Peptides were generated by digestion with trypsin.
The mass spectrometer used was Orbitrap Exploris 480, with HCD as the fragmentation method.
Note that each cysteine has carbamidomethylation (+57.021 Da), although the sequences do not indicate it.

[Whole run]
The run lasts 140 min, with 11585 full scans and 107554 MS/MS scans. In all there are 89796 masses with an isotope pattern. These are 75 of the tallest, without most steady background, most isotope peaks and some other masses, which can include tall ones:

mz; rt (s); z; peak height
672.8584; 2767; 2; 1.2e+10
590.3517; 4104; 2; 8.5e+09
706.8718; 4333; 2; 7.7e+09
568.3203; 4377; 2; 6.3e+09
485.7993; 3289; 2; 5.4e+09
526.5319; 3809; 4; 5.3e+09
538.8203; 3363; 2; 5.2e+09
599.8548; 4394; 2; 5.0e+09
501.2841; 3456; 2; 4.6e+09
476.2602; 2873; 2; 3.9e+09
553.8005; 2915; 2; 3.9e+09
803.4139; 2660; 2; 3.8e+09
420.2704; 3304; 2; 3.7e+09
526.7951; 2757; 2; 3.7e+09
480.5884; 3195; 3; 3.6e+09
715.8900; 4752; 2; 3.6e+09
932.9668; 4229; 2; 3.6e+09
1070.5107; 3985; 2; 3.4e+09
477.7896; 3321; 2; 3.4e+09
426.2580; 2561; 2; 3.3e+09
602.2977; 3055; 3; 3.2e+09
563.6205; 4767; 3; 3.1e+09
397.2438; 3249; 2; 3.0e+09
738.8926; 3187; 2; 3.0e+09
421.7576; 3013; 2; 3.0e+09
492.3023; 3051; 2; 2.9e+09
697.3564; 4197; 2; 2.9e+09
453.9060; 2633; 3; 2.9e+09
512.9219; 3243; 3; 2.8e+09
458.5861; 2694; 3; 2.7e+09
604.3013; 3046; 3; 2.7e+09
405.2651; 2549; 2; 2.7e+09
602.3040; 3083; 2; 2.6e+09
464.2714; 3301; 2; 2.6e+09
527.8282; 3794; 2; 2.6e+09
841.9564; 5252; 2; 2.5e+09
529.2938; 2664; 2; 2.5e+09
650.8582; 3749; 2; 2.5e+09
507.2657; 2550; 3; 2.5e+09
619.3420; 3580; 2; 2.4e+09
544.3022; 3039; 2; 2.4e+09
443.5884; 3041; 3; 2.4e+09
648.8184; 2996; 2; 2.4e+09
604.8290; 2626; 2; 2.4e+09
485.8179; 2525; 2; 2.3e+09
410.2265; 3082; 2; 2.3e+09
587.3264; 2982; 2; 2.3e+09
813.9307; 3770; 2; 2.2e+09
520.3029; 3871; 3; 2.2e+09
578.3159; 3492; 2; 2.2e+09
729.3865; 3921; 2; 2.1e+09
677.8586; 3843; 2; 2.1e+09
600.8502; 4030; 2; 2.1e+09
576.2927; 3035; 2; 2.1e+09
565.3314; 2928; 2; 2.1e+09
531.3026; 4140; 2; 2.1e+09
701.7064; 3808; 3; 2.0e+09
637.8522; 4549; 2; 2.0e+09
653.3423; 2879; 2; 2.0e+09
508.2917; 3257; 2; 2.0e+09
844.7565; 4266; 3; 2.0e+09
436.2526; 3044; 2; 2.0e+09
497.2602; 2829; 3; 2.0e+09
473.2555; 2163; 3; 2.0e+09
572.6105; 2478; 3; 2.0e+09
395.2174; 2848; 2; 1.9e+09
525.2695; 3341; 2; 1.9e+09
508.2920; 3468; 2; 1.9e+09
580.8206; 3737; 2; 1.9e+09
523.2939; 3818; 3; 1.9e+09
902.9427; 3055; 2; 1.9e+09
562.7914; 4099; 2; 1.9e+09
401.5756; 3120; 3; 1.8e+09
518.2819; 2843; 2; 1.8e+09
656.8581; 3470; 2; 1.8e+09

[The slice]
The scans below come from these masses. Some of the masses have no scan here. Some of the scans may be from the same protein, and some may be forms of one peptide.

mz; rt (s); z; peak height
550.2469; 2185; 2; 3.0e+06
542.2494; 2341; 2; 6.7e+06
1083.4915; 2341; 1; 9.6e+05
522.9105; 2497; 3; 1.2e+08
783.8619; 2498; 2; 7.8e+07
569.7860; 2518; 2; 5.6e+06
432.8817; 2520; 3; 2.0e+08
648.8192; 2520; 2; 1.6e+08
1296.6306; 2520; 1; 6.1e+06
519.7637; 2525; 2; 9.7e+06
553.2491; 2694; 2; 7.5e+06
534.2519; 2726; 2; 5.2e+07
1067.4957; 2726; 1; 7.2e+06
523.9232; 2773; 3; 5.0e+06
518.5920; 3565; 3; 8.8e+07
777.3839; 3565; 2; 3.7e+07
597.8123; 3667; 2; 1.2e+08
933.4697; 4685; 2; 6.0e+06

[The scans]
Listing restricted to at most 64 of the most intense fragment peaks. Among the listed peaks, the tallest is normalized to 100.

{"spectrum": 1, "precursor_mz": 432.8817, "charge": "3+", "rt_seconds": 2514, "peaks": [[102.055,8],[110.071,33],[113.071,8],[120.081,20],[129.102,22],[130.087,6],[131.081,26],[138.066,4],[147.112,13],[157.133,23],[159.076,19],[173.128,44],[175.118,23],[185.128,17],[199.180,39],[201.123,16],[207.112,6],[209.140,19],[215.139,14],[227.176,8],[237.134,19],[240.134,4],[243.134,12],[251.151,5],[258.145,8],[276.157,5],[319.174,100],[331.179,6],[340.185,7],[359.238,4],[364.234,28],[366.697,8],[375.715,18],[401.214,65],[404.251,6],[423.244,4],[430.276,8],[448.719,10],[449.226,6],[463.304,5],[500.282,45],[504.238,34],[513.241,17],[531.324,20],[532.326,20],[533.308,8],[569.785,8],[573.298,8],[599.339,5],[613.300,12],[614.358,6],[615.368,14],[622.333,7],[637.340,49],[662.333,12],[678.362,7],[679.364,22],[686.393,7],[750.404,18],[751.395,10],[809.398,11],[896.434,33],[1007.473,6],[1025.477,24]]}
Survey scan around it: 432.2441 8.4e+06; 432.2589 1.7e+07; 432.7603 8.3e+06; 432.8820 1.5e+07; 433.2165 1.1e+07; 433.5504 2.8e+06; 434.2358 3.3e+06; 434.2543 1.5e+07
Call: ASIESFEEKEK
Est. probability: 99%
Protein: CTP synthase (pyrG, A0A6N2SFB1, Bacteroides intestinalis)
Labelled peaks:
m/z 102.055: Imm-E
m/z 120.081: Imm-F
m/z 129.102: y1-H2O
m/z 130.087: y1-NH3
m/z 131.081: a2
m/z 147.112: y1
m/z 159.076: b2
m/z 258.145: y2-H2O
m/z 276.157: y2
m/z 404.251: y3
m/z 448.719: y7++
m/z 504.238: y8-H2O++
m/z 513.241: y8++
m/z 569.785: y9++
m/z 613.300: y10++
m/z 662.333: y5
m/z 809.398: y6
m/z 896.434: y7
m/z 1007.473: y8-H2O
m/z 1025.477: y8
Probable co-eluting peptide: LLHVPER, 2+, precursor 432.26. Ions: y1 175.118, b2 227.176, b3 364.234, y3 401.214, b4 463.304, y4 500.282, y5 637.340

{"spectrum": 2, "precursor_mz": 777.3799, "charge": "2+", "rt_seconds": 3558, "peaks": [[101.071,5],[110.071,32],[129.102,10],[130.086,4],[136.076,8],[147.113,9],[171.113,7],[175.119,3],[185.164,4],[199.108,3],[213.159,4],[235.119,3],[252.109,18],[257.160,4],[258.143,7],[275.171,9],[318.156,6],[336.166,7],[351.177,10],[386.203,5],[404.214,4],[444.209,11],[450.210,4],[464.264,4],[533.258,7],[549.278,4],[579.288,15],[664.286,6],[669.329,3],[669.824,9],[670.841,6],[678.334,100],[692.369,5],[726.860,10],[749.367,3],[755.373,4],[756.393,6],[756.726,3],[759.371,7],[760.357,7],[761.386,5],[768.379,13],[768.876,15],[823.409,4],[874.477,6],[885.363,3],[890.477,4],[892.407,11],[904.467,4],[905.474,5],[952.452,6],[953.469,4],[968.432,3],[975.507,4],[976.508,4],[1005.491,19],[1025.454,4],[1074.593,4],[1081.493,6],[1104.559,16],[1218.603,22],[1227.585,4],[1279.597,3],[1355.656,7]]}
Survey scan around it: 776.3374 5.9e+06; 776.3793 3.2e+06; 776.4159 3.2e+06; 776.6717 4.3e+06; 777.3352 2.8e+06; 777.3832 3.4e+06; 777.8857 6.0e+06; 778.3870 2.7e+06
Call: TPHNVIDIMEEQK
Est. probability: 90%
Protein: CTP synthase (pyrG, A0A6N2SFB1, Bacteroides intestinalis)
Labelled peaks:
m/z 101.071: Imm-Q
m/z 110.071: Imm-H
m/z 129.102: y1-H2O
m/z 130.086: y1-NH3
m/z 147.113: y1
m/z 171.113: a2
m/z 185.164: int VI-CO
m/z 199.108: b2
m/z 213.159: int VI
m/z 235.119: int PH
m/z 252.109: int HN
m/z 257.160: y2-H2O
m/z 258.143: y2-NH3
m/z 275.171: y2
m/z 318.156: b3-H2O
m/z 336.166: b3
m/z 351.177: int HNV
m/z 386.203: y3-H2O
m/z 404.214: y3
m/z 450.210: b4
m/z 464.264: int HNVI
m/z 533.258: y4
m/z 549.278: b5
m/z 669.329: y11-H2O++
m/z 669.824: y11-NH3++
m/z 678.334: y11++
m/z 726.860: y12++
m/z 759.371: b7-H2O
m/z 760.357: b7-NH3
m/z 768.379: precursor-H2O++
m/z 768.876: precursor-NH3++
m/z 890.477: b8
m/z 892.407: y7
m/z 1005.491: y8
m/z 1104.559: y9
m/z 1218.603: y10
m/z 1279.597: b11
m/z 1355.656: y11

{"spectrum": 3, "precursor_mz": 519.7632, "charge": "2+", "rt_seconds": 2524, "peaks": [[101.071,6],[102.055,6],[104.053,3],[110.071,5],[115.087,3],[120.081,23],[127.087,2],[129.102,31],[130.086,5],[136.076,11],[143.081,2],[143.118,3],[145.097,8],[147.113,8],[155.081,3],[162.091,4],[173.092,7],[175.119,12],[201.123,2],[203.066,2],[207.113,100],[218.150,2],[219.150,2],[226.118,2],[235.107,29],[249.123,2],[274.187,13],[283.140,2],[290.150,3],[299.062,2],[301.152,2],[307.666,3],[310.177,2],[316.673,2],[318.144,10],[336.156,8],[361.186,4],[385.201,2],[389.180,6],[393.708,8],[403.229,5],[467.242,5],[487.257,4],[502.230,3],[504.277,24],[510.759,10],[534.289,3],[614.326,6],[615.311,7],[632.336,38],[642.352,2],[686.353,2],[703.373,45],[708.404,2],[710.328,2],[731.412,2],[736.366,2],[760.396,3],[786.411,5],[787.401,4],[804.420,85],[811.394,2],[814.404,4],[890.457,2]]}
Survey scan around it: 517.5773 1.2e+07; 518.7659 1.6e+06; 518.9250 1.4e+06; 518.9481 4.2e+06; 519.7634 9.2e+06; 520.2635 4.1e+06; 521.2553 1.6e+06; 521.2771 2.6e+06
Call: SFTAQTEVR
Est. probability: 99%
Protein: dTTP/UTP pyrophosphatase (maf, A0AAQ0LNT5, Bacteroides intestinalis)
Labelled peaks:
m/z 101.071: Imm-Q
m/z 102.055: Imm-E
m/z 120.081: Imm-F
m/z 145.097: int TA-CO
m/z 155.081: int TA-H2O
m/z 173.092: int TA
m/z 175.119: y1
m/z 207.113: a2
m/z 235.107: b2
m/z 249.123: int FT
m/z 274.187: y2
m/z 283.140: int TAQ-H2O
m/z 301.152: int TAQ
m/z 307.666: y5-H2O++
m/z 316.673: y5++
m/z 318.144: b3-H2O
m/z 336.156: b3
m/z 389.180: b4-H2O
m/z 393.708: y7-H2O++
m/z 403.229: y3
m/z 467.242: y8-H2O++
m/z 504.277: y4
m/z 510.759: precursor-H2O++
m/z 614.326: y5-H2O
m/z 615.311: y5-NH3
m/z 632.336: y5
m/z 686.353: y6-NH3
m/z 703.373: y6
m/z 786.411: y7-H2O
m/z 787.401: y7-NH3
m/z 804.420: y7

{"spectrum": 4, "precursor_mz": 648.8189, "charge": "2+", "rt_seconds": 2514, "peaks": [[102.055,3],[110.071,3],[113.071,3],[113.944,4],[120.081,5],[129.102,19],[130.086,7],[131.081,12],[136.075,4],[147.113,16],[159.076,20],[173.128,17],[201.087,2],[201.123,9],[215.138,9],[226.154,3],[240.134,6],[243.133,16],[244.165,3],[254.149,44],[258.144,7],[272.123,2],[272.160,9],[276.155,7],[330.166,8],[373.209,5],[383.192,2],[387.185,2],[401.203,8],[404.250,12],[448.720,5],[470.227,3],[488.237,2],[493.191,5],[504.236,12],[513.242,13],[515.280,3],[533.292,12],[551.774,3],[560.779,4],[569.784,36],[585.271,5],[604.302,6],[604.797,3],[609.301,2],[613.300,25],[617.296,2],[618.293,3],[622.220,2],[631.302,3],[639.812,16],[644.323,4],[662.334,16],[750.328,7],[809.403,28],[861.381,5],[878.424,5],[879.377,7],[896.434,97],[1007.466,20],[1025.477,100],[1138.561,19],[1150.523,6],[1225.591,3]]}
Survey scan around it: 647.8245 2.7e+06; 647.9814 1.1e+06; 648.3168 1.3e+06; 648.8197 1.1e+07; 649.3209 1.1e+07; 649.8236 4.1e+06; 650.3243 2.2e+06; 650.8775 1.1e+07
Same neutral mass as scan 1, in a different charge state and at about the same time. Shared peaks include that scan's y5, y6, y7, y7++, y8, y8++, y9++ and y10++.
Call: ASIESFEEKEK
Est. probability: 99%
Protein: CTP synthase (pyrG, A0A6N2SFB1, Bacteroides intestinalis)
Labelled peaks:
m/z 102.055: Imm-E
m/z 120.081: Imm-F
m/z 129.102: y1-H2O
m/z 130.086: y1-NH3
m/z 131.081: a2
m/z 147.113: y1
m/z 159.076: b2
m/z 173.128: int SI-CO
m/z 201.123: int SI
m/z 215.138: int IE-CO
m/z 243.133: int IE
m/z 244.165: a3
m/z 254.149: b3-H2O
m/z 258.144: y2-H2O
m/z 272.160: b3
m/z 276.155: y2
m/z 330.166: int SIE
m/z 373.209: a4
m/z 383.192: b4-H2O
m/z 387.185: int EEK
m/z 401.203: b4
m/z 404.250: y3
m/z 448.720: y7++
m/z 470.227: b5-H2O
m/z 488.237: b5
m/z 493.191: int ESFE
m/z 504.236: y8-H2O++
m/z 513.242: y8++
m/z 515.280: y4-H2O
m/z 533.292: y4
m/z 560.779: y9-H2O++
m/z 569.784: y9++
m/z 613.300: y10++
m/z 617.296: b6-H2O
m/z 639.812: precursor-H2O++
m/z 644.323: y5-H2O
m/z 662.334: y5
m/z 809.403: y6
m/z 878.424: y7-H2O
m/z 896.434: y7
m/z 1007.466: y8-H2O
m/z 1025.477: y8
m/z 1138.561: y9
m/z 1150.523: b10
m/z 1225.591: y10

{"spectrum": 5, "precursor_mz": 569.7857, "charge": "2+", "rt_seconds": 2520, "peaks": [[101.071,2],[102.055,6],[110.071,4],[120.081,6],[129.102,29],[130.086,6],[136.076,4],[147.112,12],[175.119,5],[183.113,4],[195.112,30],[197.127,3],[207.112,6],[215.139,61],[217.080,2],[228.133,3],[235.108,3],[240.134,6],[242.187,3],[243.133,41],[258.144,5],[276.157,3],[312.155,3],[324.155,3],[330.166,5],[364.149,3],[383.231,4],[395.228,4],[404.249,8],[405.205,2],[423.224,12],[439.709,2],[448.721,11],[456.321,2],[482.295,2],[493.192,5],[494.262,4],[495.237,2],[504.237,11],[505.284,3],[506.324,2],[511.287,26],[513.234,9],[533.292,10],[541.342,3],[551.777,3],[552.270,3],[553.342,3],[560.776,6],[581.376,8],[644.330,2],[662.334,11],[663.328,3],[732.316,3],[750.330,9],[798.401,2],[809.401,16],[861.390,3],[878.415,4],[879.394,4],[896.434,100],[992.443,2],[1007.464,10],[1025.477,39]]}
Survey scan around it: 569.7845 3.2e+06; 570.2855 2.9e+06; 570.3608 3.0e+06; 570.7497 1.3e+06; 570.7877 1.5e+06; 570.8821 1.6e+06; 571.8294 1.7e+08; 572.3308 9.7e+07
Compared with scan 4, this peptide measures about 158.07 Da lighter. The two peak together, so the shorter may have broken off the longer in the ion source. Shared peaks include that scan's y2, y3, y4, y5, y6, y7, y7++ and y8. Moved by the same mass: that scan's b4 to 243.133 (b2 here), b5 to 330.166 (b3 here).
Call: IESFEEKEK
Est. probability: 99%
Protein: CTP synthase (pyrG, A0A6N2SFB1, Bacteroides intestinalis)
Labelled peaks:
m/z 102.055: Imm-E
m/z 120.081: Imm-F
m/z 129.102: y1-H2O
m/z 130.086: y1-NH3
m/z 147.112: y1
m/z 207.112: int SF-CO
m/z 215.139: a2
m/z 217.080: int ES
m/z 235.108: int SF
m/z 243.133: b2
m/z 258.144: y2-H2O
m/z 276.157: y2
m/z 312.155: b3-H2O
m/z 330.166: b3
m/z 364.149: int ESF
m/z 404.249: y3
m/z 405.205: y6++
m/z 448.721: y7++
m/z 493.192: int ESFE
m/z 504.237: y8-H2O++
m/z 533.292: y4
m/z 560.776: precursor-H2O++
m/z 644.330: y5-H2O
m/z 662.334: y5
m/z 809.401: y6
m/z 896.434: y7
m/z 1007.464: y8-H2O
m/z 1025.477: y8

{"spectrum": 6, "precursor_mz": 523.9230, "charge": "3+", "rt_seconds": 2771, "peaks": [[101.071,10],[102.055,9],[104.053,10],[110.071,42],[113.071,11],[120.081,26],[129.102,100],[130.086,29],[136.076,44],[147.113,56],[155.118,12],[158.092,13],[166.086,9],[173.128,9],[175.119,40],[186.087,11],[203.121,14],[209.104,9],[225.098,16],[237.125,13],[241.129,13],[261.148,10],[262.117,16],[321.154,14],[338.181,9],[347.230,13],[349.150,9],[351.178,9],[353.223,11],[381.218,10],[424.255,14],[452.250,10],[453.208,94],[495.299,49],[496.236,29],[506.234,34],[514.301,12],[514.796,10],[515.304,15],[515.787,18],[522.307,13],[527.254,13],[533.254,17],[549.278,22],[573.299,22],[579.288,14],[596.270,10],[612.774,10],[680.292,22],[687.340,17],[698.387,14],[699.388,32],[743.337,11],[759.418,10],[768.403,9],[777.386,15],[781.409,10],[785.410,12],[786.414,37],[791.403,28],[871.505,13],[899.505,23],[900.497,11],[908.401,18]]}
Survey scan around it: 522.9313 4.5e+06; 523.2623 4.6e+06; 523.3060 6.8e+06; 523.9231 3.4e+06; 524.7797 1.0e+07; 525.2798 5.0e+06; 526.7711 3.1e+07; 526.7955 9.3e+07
Compared with scan 2, the neutral mass is about 16.00 Da heavier. The peaks in common include scan 2's b5, y1 and y4. Shifted by that mass: scan 2's y7 to 908.401.
Call: TPHNVIDIM[+15.9949]EEQK
Est. probability: 99%
Protein: CTP synthase (pyrG, A0A6N2SFB1, Bacteroides intestinalis)
Labelled peaks:
m/z 101.071: Imm-Q
m/z 102.055: Imm-E
m/z 104.053: Imm-M
m/z 110.071: Imm-H
m/z 129.102: y1-H2O
m/z 130.086: y1-NH3
m/z 147.113: y1
m/z 533.254: y4
m/z 549.278: b5
m/z 680.292: y5
m/z 777.386: b7
m/z 908.401: y7

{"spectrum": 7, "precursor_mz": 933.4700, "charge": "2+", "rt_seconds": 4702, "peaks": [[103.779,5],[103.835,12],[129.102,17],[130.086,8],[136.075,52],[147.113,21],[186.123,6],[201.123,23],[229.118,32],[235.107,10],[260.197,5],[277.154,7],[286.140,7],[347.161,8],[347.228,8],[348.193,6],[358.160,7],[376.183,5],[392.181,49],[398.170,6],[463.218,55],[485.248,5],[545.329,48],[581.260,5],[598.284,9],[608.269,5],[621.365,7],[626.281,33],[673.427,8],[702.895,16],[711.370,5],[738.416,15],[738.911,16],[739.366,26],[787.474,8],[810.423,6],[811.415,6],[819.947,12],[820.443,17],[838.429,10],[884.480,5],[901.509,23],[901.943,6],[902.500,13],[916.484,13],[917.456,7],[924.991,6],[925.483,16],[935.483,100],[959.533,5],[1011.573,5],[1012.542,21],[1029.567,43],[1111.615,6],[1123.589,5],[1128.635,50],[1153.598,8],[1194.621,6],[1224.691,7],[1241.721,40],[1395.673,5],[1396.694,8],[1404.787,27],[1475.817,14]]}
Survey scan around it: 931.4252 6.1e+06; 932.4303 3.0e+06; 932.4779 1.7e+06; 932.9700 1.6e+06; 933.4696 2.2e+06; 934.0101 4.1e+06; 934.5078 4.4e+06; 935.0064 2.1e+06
Call: no reliable match

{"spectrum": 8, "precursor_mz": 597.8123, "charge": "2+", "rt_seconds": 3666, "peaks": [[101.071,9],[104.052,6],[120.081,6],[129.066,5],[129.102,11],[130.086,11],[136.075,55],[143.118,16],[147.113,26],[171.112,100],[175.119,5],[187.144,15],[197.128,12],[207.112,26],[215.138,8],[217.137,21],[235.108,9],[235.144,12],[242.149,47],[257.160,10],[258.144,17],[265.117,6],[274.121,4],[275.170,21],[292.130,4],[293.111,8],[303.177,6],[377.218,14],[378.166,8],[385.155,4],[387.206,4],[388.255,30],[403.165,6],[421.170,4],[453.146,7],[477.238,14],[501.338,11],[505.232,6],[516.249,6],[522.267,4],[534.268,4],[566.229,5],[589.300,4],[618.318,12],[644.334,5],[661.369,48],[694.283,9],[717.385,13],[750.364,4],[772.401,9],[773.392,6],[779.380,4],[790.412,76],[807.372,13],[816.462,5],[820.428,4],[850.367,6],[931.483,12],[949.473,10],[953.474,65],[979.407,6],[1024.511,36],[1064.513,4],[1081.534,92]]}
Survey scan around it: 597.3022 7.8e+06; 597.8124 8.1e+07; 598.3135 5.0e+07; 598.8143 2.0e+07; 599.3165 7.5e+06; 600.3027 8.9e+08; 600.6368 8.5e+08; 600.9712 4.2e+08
Call: LGAYECILQK
Est. probability: 99%
Protein: CTP synthase (pyrG, A0A6N2SFB1, Bacteroides intestinalis)
Labelled peaks:
m/z 101.071: Imm-Q
m/z 129.066: int GA
m/z 129.102: y1-H2O
m/z 130.086: y1-NH3
m/z 136.075: Imm-Y
m/z 143.118: a2
m/z 147.113: y1
m/z 171.112: b2
m/z 207.112: int AY-CO
m/z 235.108: int AY
m/z 242.149: b3
m/z 257.160: y2-H2O
m/z 258.144: y2-NH3
m/z 265.117: int YE-CO
m/z 274.121: int CI
m/z 275.170: y2
m/z 292.130: int GAY
m/z 293.111: int YE
m/z 385.155: int ECI-H2O
m/z 387.206: int CIL
m/z 388.255: y3
m/z 403.165: int ECI
m/z 421.170: int GAYE
m/z 453.146: int YEC
m/z 477.238: y7++
m/z 501.338: y4
m/z 516.249: b5-H2O
m/z 566.229: int YECI
m/z 589.300: precursor-NH3++
m/z 661.369: y5
m/z 694.283: b6
m/z 772.401: y6-H2O
m/z 790.412: y6
m/z 807.372: b7
m/z 953.474: y7
m/z 1024.511: y8
m/z 1064.513: y9-NH3
m/z 1081.534: y9
Probable co-eluting peptide: VYDVVISDGAR, 2+, precursor 597.31. Ions: y1 175.119, y3 303.177, b3 378.166, y5 505.232, y6 618.318, y7 717.385, y9 931.483

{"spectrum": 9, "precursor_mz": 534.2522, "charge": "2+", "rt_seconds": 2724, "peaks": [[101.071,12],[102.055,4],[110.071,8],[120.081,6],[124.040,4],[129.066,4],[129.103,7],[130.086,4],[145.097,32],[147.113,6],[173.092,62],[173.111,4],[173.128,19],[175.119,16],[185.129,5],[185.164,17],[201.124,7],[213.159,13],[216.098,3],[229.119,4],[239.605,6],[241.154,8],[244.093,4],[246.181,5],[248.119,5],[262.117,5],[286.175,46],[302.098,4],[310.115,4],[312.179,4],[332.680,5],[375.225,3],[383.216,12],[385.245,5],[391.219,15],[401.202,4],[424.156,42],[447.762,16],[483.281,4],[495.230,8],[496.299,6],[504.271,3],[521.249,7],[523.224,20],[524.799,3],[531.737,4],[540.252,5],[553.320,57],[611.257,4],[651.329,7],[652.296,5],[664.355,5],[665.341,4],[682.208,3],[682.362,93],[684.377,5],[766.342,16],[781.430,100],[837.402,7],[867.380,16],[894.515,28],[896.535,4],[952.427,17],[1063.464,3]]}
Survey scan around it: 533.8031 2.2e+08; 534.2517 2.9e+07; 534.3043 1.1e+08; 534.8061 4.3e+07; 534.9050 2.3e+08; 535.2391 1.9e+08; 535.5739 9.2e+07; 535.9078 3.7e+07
Call: SITNMGGTMR
Est. probability: 90%
Protein: CTP synthase (pyrG, A0A6N2SFB1, Bacteroides intestinalis)
Labelled peaks:
m/z 173.128: a2
m/z 175.119: y1
m/z 201.124: b2
m/z 521.249: y5
m/z 652.296: y6
m/z 766.342: y7
m/z 867.380: y8
Probable co-eluting peptide: TAIVEGLAHR, 2+, precursor 533.80. Ions: b2 173.092, b3 286.175, y2 312.179, y3 383.216, b4 385.245, y4 496.299, y5 553.320, y6 682.362, y7 781.430, y8 894.515

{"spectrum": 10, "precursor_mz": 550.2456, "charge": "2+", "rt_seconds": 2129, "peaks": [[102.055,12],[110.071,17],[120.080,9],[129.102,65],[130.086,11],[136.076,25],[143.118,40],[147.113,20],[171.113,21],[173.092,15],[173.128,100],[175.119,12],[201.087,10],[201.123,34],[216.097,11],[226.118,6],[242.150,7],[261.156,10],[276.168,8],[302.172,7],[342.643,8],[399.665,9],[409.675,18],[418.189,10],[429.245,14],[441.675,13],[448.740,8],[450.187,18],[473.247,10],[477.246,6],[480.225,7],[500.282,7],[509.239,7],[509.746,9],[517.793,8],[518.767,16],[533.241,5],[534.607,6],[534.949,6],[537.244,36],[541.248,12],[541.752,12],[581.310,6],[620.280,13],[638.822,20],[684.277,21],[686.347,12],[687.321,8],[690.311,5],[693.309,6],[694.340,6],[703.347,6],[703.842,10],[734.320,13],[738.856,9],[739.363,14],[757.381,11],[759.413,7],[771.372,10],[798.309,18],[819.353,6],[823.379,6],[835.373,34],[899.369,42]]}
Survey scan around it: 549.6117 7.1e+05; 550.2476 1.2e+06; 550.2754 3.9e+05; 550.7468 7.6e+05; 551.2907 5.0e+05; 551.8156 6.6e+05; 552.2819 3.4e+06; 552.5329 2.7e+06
Relative to scan 9, this peptide measures about 31.99 Da heavier. Recurring here: scan 9's b2 and y1. Moved by the same mass: scan 9's y6 to 684.277, y8 to 899.369.
Call: SITNM[+15.9949]GGTM[+15.9949]R
Est. probability: 99%
Protein: CTP synthase (pyrG, A0A6N2SFB1, Bacteroides intestinalis)
Labelled peaks:
m/z 173.128: a2
m/z 175.119: y1
m/z 201.123: b2
m/z 216.097: int GGT
m/z 302.172: b3
m/z 342.643: y6++
m/z 399.665: y7++
m/z 418.189: y8-CH4SO++
m/z 441.675: y8-NH3++
m/z 450.187: y8++
m/z 473.247: y5-CH4SO
m/z 480.225: y4
m/z 537.244: y5
m/z 541.248: precursor-H2O++
m/z 541.752: precursor-H2O++ isotope
m/z 620.280: y6-CH4SO
m/z 684.277: y6
m/z 734.320: y7-CH4SO
m/z 835.373: y8-CH4SO
m/z 899.369: y8

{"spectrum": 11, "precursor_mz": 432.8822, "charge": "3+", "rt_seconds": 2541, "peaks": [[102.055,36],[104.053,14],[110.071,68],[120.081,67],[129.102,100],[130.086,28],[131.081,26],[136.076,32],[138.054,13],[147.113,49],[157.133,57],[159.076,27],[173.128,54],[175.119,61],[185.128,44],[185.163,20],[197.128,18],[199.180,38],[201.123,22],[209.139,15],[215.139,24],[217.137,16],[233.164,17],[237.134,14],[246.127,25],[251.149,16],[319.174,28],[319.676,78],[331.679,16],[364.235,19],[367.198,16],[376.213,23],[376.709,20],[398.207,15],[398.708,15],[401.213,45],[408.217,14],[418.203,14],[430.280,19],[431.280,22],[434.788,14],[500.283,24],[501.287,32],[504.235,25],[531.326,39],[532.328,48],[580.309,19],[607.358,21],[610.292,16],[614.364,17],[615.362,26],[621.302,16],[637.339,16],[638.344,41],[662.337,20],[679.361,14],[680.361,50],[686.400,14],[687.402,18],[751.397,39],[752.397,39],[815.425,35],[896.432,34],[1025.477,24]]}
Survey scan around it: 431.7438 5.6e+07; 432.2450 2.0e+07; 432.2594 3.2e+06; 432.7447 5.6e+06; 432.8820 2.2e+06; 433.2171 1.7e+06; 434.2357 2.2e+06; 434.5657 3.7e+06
Same precursor as scan 1 and at about the same time. Recurring here: that scan's b2, y1, y5, y7 and y8.
Call: ASIESFEEKEK
Est. probability: 99%
Protein: CTP synthase (pyrG, A0A6N2SFB1, Bacteroides intestinalis)
Labelled peaks:
m/z 102.055: Imm-E
m/z 120.081: Imm-F
m/z 129.102: y1-H2O
m/z 130.086: y1-NH3
m/z 131.081: a2
m/z 147.113: y1
m/z 159.076: b2
m/z 504.235: y8-H2O++
m/z 662.337: y5
m/z 896.432: y7
m/z 1025.477: y8
Probable co-eluting peptide: LLHVPER, 2+, precursor 432.26. Ions: y1 175.119, b3 364.235, y3 401.213, y4 500.283, y5 637.339

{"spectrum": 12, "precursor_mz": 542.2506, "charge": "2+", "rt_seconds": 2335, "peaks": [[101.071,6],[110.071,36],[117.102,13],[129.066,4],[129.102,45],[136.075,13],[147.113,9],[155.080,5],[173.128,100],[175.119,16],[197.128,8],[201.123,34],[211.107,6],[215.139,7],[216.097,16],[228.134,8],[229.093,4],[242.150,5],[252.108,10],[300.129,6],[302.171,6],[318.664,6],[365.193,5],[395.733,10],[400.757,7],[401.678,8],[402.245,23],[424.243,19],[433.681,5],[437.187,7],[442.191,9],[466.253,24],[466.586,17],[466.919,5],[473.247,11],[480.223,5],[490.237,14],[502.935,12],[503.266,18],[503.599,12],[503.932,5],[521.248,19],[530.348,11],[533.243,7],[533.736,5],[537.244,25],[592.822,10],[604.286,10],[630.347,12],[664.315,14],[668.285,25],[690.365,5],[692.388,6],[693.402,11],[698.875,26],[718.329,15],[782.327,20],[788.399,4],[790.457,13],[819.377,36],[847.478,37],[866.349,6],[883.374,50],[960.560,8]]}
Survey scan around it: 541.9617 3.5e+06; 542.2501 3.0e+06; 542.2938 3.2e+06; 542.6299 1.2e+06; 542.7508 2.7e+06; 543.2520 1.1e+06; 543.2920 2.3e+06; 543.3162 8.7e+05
Relative to scan 10, the neutral mass is about 15.99 Da lighter. Shared peaks include that scan's b2, b3, y1, y4 and y5. Shifted by that mass, divided by the ion's charge: scan 10's y6 to 668.285, y8 to 883.374, y8++ to 442.191.
Call: SITNMGGTM[+15.9949]R
Est. probability: 90%
Alternative assignments: SITNM[+15.9949]GGTMR (confidence 10%)
Localization is not certain.
Protein: CTP synthase (pyrG, A0A6N2SFB1, Bacteroides intestinalis)
Labelled peaks for the first candidate:
m/z 173.128: a2
m/z 175.119: y1
m/z 201.123: b2
m/z 216.097: int GGT
m/z 302.171: b3
m/z 433.681: y8-NH3++
m/z 442.191: y8++
m/z 473.247: y5-CH4SO
m/z 480.223: y4
m/z 533.243: precursor-H2O++
m/z 533.736: precursor-NH3++
m/z 537.244: y5
m/z 604.286: y6-CH4SO
m/z 668.285: y6
m/z 718.329: y7-CH4SO
m/z 782.327: y7
m/z 819.377: y8-CH4SO
m/z 866.349: y8-NH3
m/z 883.374: y8
Probable co-eluting peptide: VQHNNAIGPYKGGIR, 3+, precursor 541.96. Ions: b2 228.134, b3 365.193, y4 402.245, b6 664.315, y6 693.402, y7 790.457, y8 847.478, y9 960.560

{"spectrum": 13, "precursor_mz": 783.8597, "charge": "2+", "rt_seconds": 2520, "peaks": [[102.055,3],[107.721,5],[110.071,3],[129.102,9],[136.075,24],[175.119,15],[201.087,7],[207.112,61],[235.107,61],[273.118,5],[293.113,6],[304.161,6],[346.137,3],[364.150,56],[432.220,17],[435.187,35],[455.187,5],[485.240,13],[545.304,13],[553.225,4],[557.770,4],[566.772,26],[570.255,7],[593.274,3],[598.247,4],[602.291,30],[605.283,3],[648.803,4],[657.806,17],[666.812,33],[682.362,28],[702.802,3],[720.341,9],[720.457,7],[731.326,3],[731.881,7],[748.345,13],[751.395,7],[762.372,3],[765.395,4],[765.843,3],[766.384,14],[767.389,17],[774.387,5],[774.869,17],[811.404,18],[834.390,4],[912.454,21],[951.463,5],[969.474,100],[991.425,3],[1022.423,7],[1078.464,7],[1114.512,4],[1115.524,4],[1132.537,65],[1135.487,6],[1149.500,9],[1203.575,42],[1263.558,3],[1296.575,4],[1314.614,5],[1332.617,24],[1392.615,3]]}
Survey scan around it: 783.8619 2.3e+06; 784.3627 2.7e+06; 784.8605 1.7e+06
Call: AYEAYGTEHIQER
Est. probability: 99%
Protein: CTP synthase (pyrG, A0A6N2SFB1, Bacteroides intestinalis)
Labelled peaks:
m/z 102.055: Imm-E
m/z 110.071: Imm-H
m/z 136.075: Imm-Y
m/z 175.119: y1
m/z 201.087: int EA
m/z 207.112: a2
m/z 235.107: b2
m/z 293.113: int YE
m/z 304.161: y2
m/z 346.137: b3-H2O
m/z 364.150: b3
m/z 432.220: y3
m/z 435.187: b4
m/z 485.240: y8++
m/z 545.304: y4
m/z 557.770: y9-H2O++
m/z 566.772: y9++
m/z 570.255: a5
m/z 598.247: b5
m/z 602.291: y10++
m/z 657.806: y11-H2O++
m/z 666.812: y11++
m/z 682.362: y5
m/z 748.345: y12++
m/z 811.404: y6
m/z 912.454: y7
m/z 951.463: y8-H2O
m/z 969.474: y8
m/z 1022.423: b9
m/z 1132.537: y9
m/z 1203.575: y10
m/z 1263.558: b11
m/z 1314.614: y11-H2O
m/z 1332.617: y11
m/z 1392.615: b12

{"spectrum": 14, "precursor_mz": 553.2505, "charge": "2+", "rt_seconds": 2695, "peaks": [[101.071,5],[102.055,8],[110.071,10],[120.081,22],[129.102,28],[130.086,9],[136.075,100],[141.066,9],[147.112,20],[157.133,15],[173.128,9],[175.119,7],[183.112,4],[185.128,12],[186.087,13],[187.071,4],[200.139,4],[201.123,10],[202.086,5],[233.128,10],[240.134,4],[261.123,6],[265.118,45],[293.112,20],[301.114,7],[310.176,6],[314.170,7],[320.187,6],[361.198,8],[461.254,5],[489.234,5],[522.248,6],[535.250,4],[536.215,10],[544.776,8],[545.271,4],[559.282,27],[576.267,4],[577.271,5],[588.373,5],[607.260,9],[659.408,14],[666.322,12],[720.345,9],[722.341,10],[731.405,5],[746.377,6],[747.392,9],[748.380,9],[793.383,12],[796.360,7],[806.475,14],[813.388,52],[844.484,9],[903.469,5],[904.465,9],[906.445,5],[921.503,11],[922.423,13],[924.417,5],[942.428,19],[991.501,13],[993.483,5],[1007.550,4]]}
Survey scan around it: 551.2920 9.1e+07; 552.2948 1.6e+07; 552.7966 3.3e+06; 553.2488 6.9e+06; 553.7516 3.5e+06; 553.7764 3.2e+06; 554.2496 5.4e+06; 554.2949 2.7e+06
Call: YEFNNQYK
Est. probability: 99%
Protein: CTP synthase (pyrG, A0A6N2SFB1, Bacteroides intestinalis)
Labelled peaks:
m/z 101.071: Imm-Q
m/z 102.055: Imm-E
m/z 120.081: Imm-F
m/z 129.102: y1-H2O
m/z 130.086: y1-NH3
m/z 136.075: Imm-Y
m/z 147.112: y1
m/z 265.118: a2
m/z 293.112: b2
m/z 310.176: y2
m/z 535.250: y4-NH3
m/z 536.215: b4-H2O
m/z 666.322: y5
m/z 796.360: y6-NH3
m/z 813.388: y6
m/z 924.417: y7-H2O
m/z 942.428: y7
Probable co-eluting peptide: GGADFAEIAKK, 2+, precursor 553.79. Ions: b3 186.087, b4 301.114, y5 588.373, y6 659.408, y7 806.475, y8 921.503

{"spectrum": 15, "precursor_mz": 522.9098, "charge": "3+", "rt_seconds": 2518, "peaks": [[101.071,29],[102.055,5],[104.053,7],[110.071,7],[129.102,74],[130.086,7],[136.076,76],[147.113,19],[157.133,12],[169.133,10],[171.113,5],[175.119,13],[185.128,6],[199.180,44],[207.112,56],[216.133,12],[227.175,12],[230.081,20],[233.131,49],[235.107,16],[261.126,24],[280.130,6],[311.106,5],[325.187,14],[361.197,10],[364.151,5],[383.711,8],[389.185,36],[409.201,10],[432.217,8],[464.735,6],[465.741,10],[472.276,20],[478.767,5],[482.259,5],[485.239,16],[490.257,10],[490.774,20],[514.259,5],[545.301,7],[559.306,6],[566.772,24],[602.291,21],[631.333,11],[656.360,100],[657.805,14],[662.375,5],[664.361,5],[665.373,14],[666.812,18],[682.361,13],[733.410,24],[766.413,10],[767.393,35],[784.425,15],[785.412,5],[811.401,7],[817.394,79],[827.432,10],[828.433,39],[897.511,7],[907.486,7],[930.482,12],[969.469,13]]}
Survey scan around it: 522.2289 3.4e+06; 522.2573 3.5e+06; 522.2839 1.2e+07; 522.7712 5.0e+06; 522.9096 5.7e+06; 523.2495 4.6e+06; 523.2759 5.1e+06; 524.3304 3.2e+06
The same neutral mass as scan 13, at another charge and at about the same time. Shared peaks include that scan's y4, y5, y6, y8, y8++, y9++, y10++ and y11++.
Call: AYEAYGTEHIQER
Est. probability: 99%
Protein: CTP synthase (pyrG, A0A6N2SFB1, Bacteroides intestinalis)
Labelled peaks:
m/z 101.071: Imm-Q
m/z 102.055: Imm-E
m/z 110.071: Imm-H
m/z 136.076: Imm-Y
m/z 175.119: y1
m/z 207.112: a2
m/z 235.107: b2
m/z 364.151: b3
m/z 432.217: y3
m/z 485.239: y8++
m/z 545.301: y4
m/z 566.772: y9++
m/z 602.291: y10++
m/z 657.805: y11-H2O++
m/z 664.361: y5-H2O
m/z 666.812: y11++
m/z 682.361: y5
m/z 811.401: y6
m/z 969.469: y8
Probable co-eluting peptide: M[+15.9949]LQPSPVEK, 2+, precursor 522.77. Ions: y1 147.113, b2 261.126, b3 389.185, y4 472.276, y5 559.306, y6 656.360

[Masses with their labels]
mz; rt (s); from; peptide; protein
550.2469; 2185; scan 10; SITNM[+15.9949]GGTM[+15.9949]R; pyrG
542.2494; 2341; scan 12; SITNMGGTM[+15.9949]R (site uncertain); pyrG
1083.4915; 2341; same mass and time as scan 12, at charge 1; SITNMGGTM[+15.9949]R (site uncertain); pyrG
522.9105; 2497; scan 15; AYEAYGTEHIQER; pyrG
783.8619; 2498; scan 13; AYEAYGTEHIQER; pyrG
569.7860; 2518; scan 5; IESFEEKEK; pyrG
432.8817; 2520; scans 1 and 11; ASIESFEEKEK; pyrG
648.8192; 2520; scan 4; ASIESFEEKEK; pyrG
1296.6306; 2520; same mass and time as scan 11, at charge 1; ASIESFEEKEK; pyrG
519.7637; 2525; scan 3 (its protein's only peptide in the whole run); SFTAQTEVR; maf (rests on one peptide)
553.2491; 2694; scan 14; YEFNNQYK; pyrG
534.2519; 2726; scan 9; SITNMGGTMR; pyrG
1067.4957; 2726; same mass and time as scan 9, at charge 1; SITNMGGTMR; pyrG
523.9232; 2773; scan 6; TPHNVIDIM[+15.9949]EEQK; pyrG
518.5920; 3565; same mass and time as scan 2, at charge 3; TPHNVIDIMEEQK; pyrG
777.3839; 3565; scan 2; TPHNVIDIMEEQK; pyrG
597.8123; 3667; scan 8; LGAYECILQK; pyrG
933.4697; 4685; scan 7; not assigned; -

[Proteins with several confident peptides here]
- Scans 1, 2, 4, 5, 6, 8, 9, 10, 11, 12, 13, 14 and 15: 7 peptides of CTP synthase (pyrG, A0A6N2SFB1, Bacteroides intestinalis). These scans cover residues 413-445, 449-461, 466-473 and 530-540 of its 543 residues.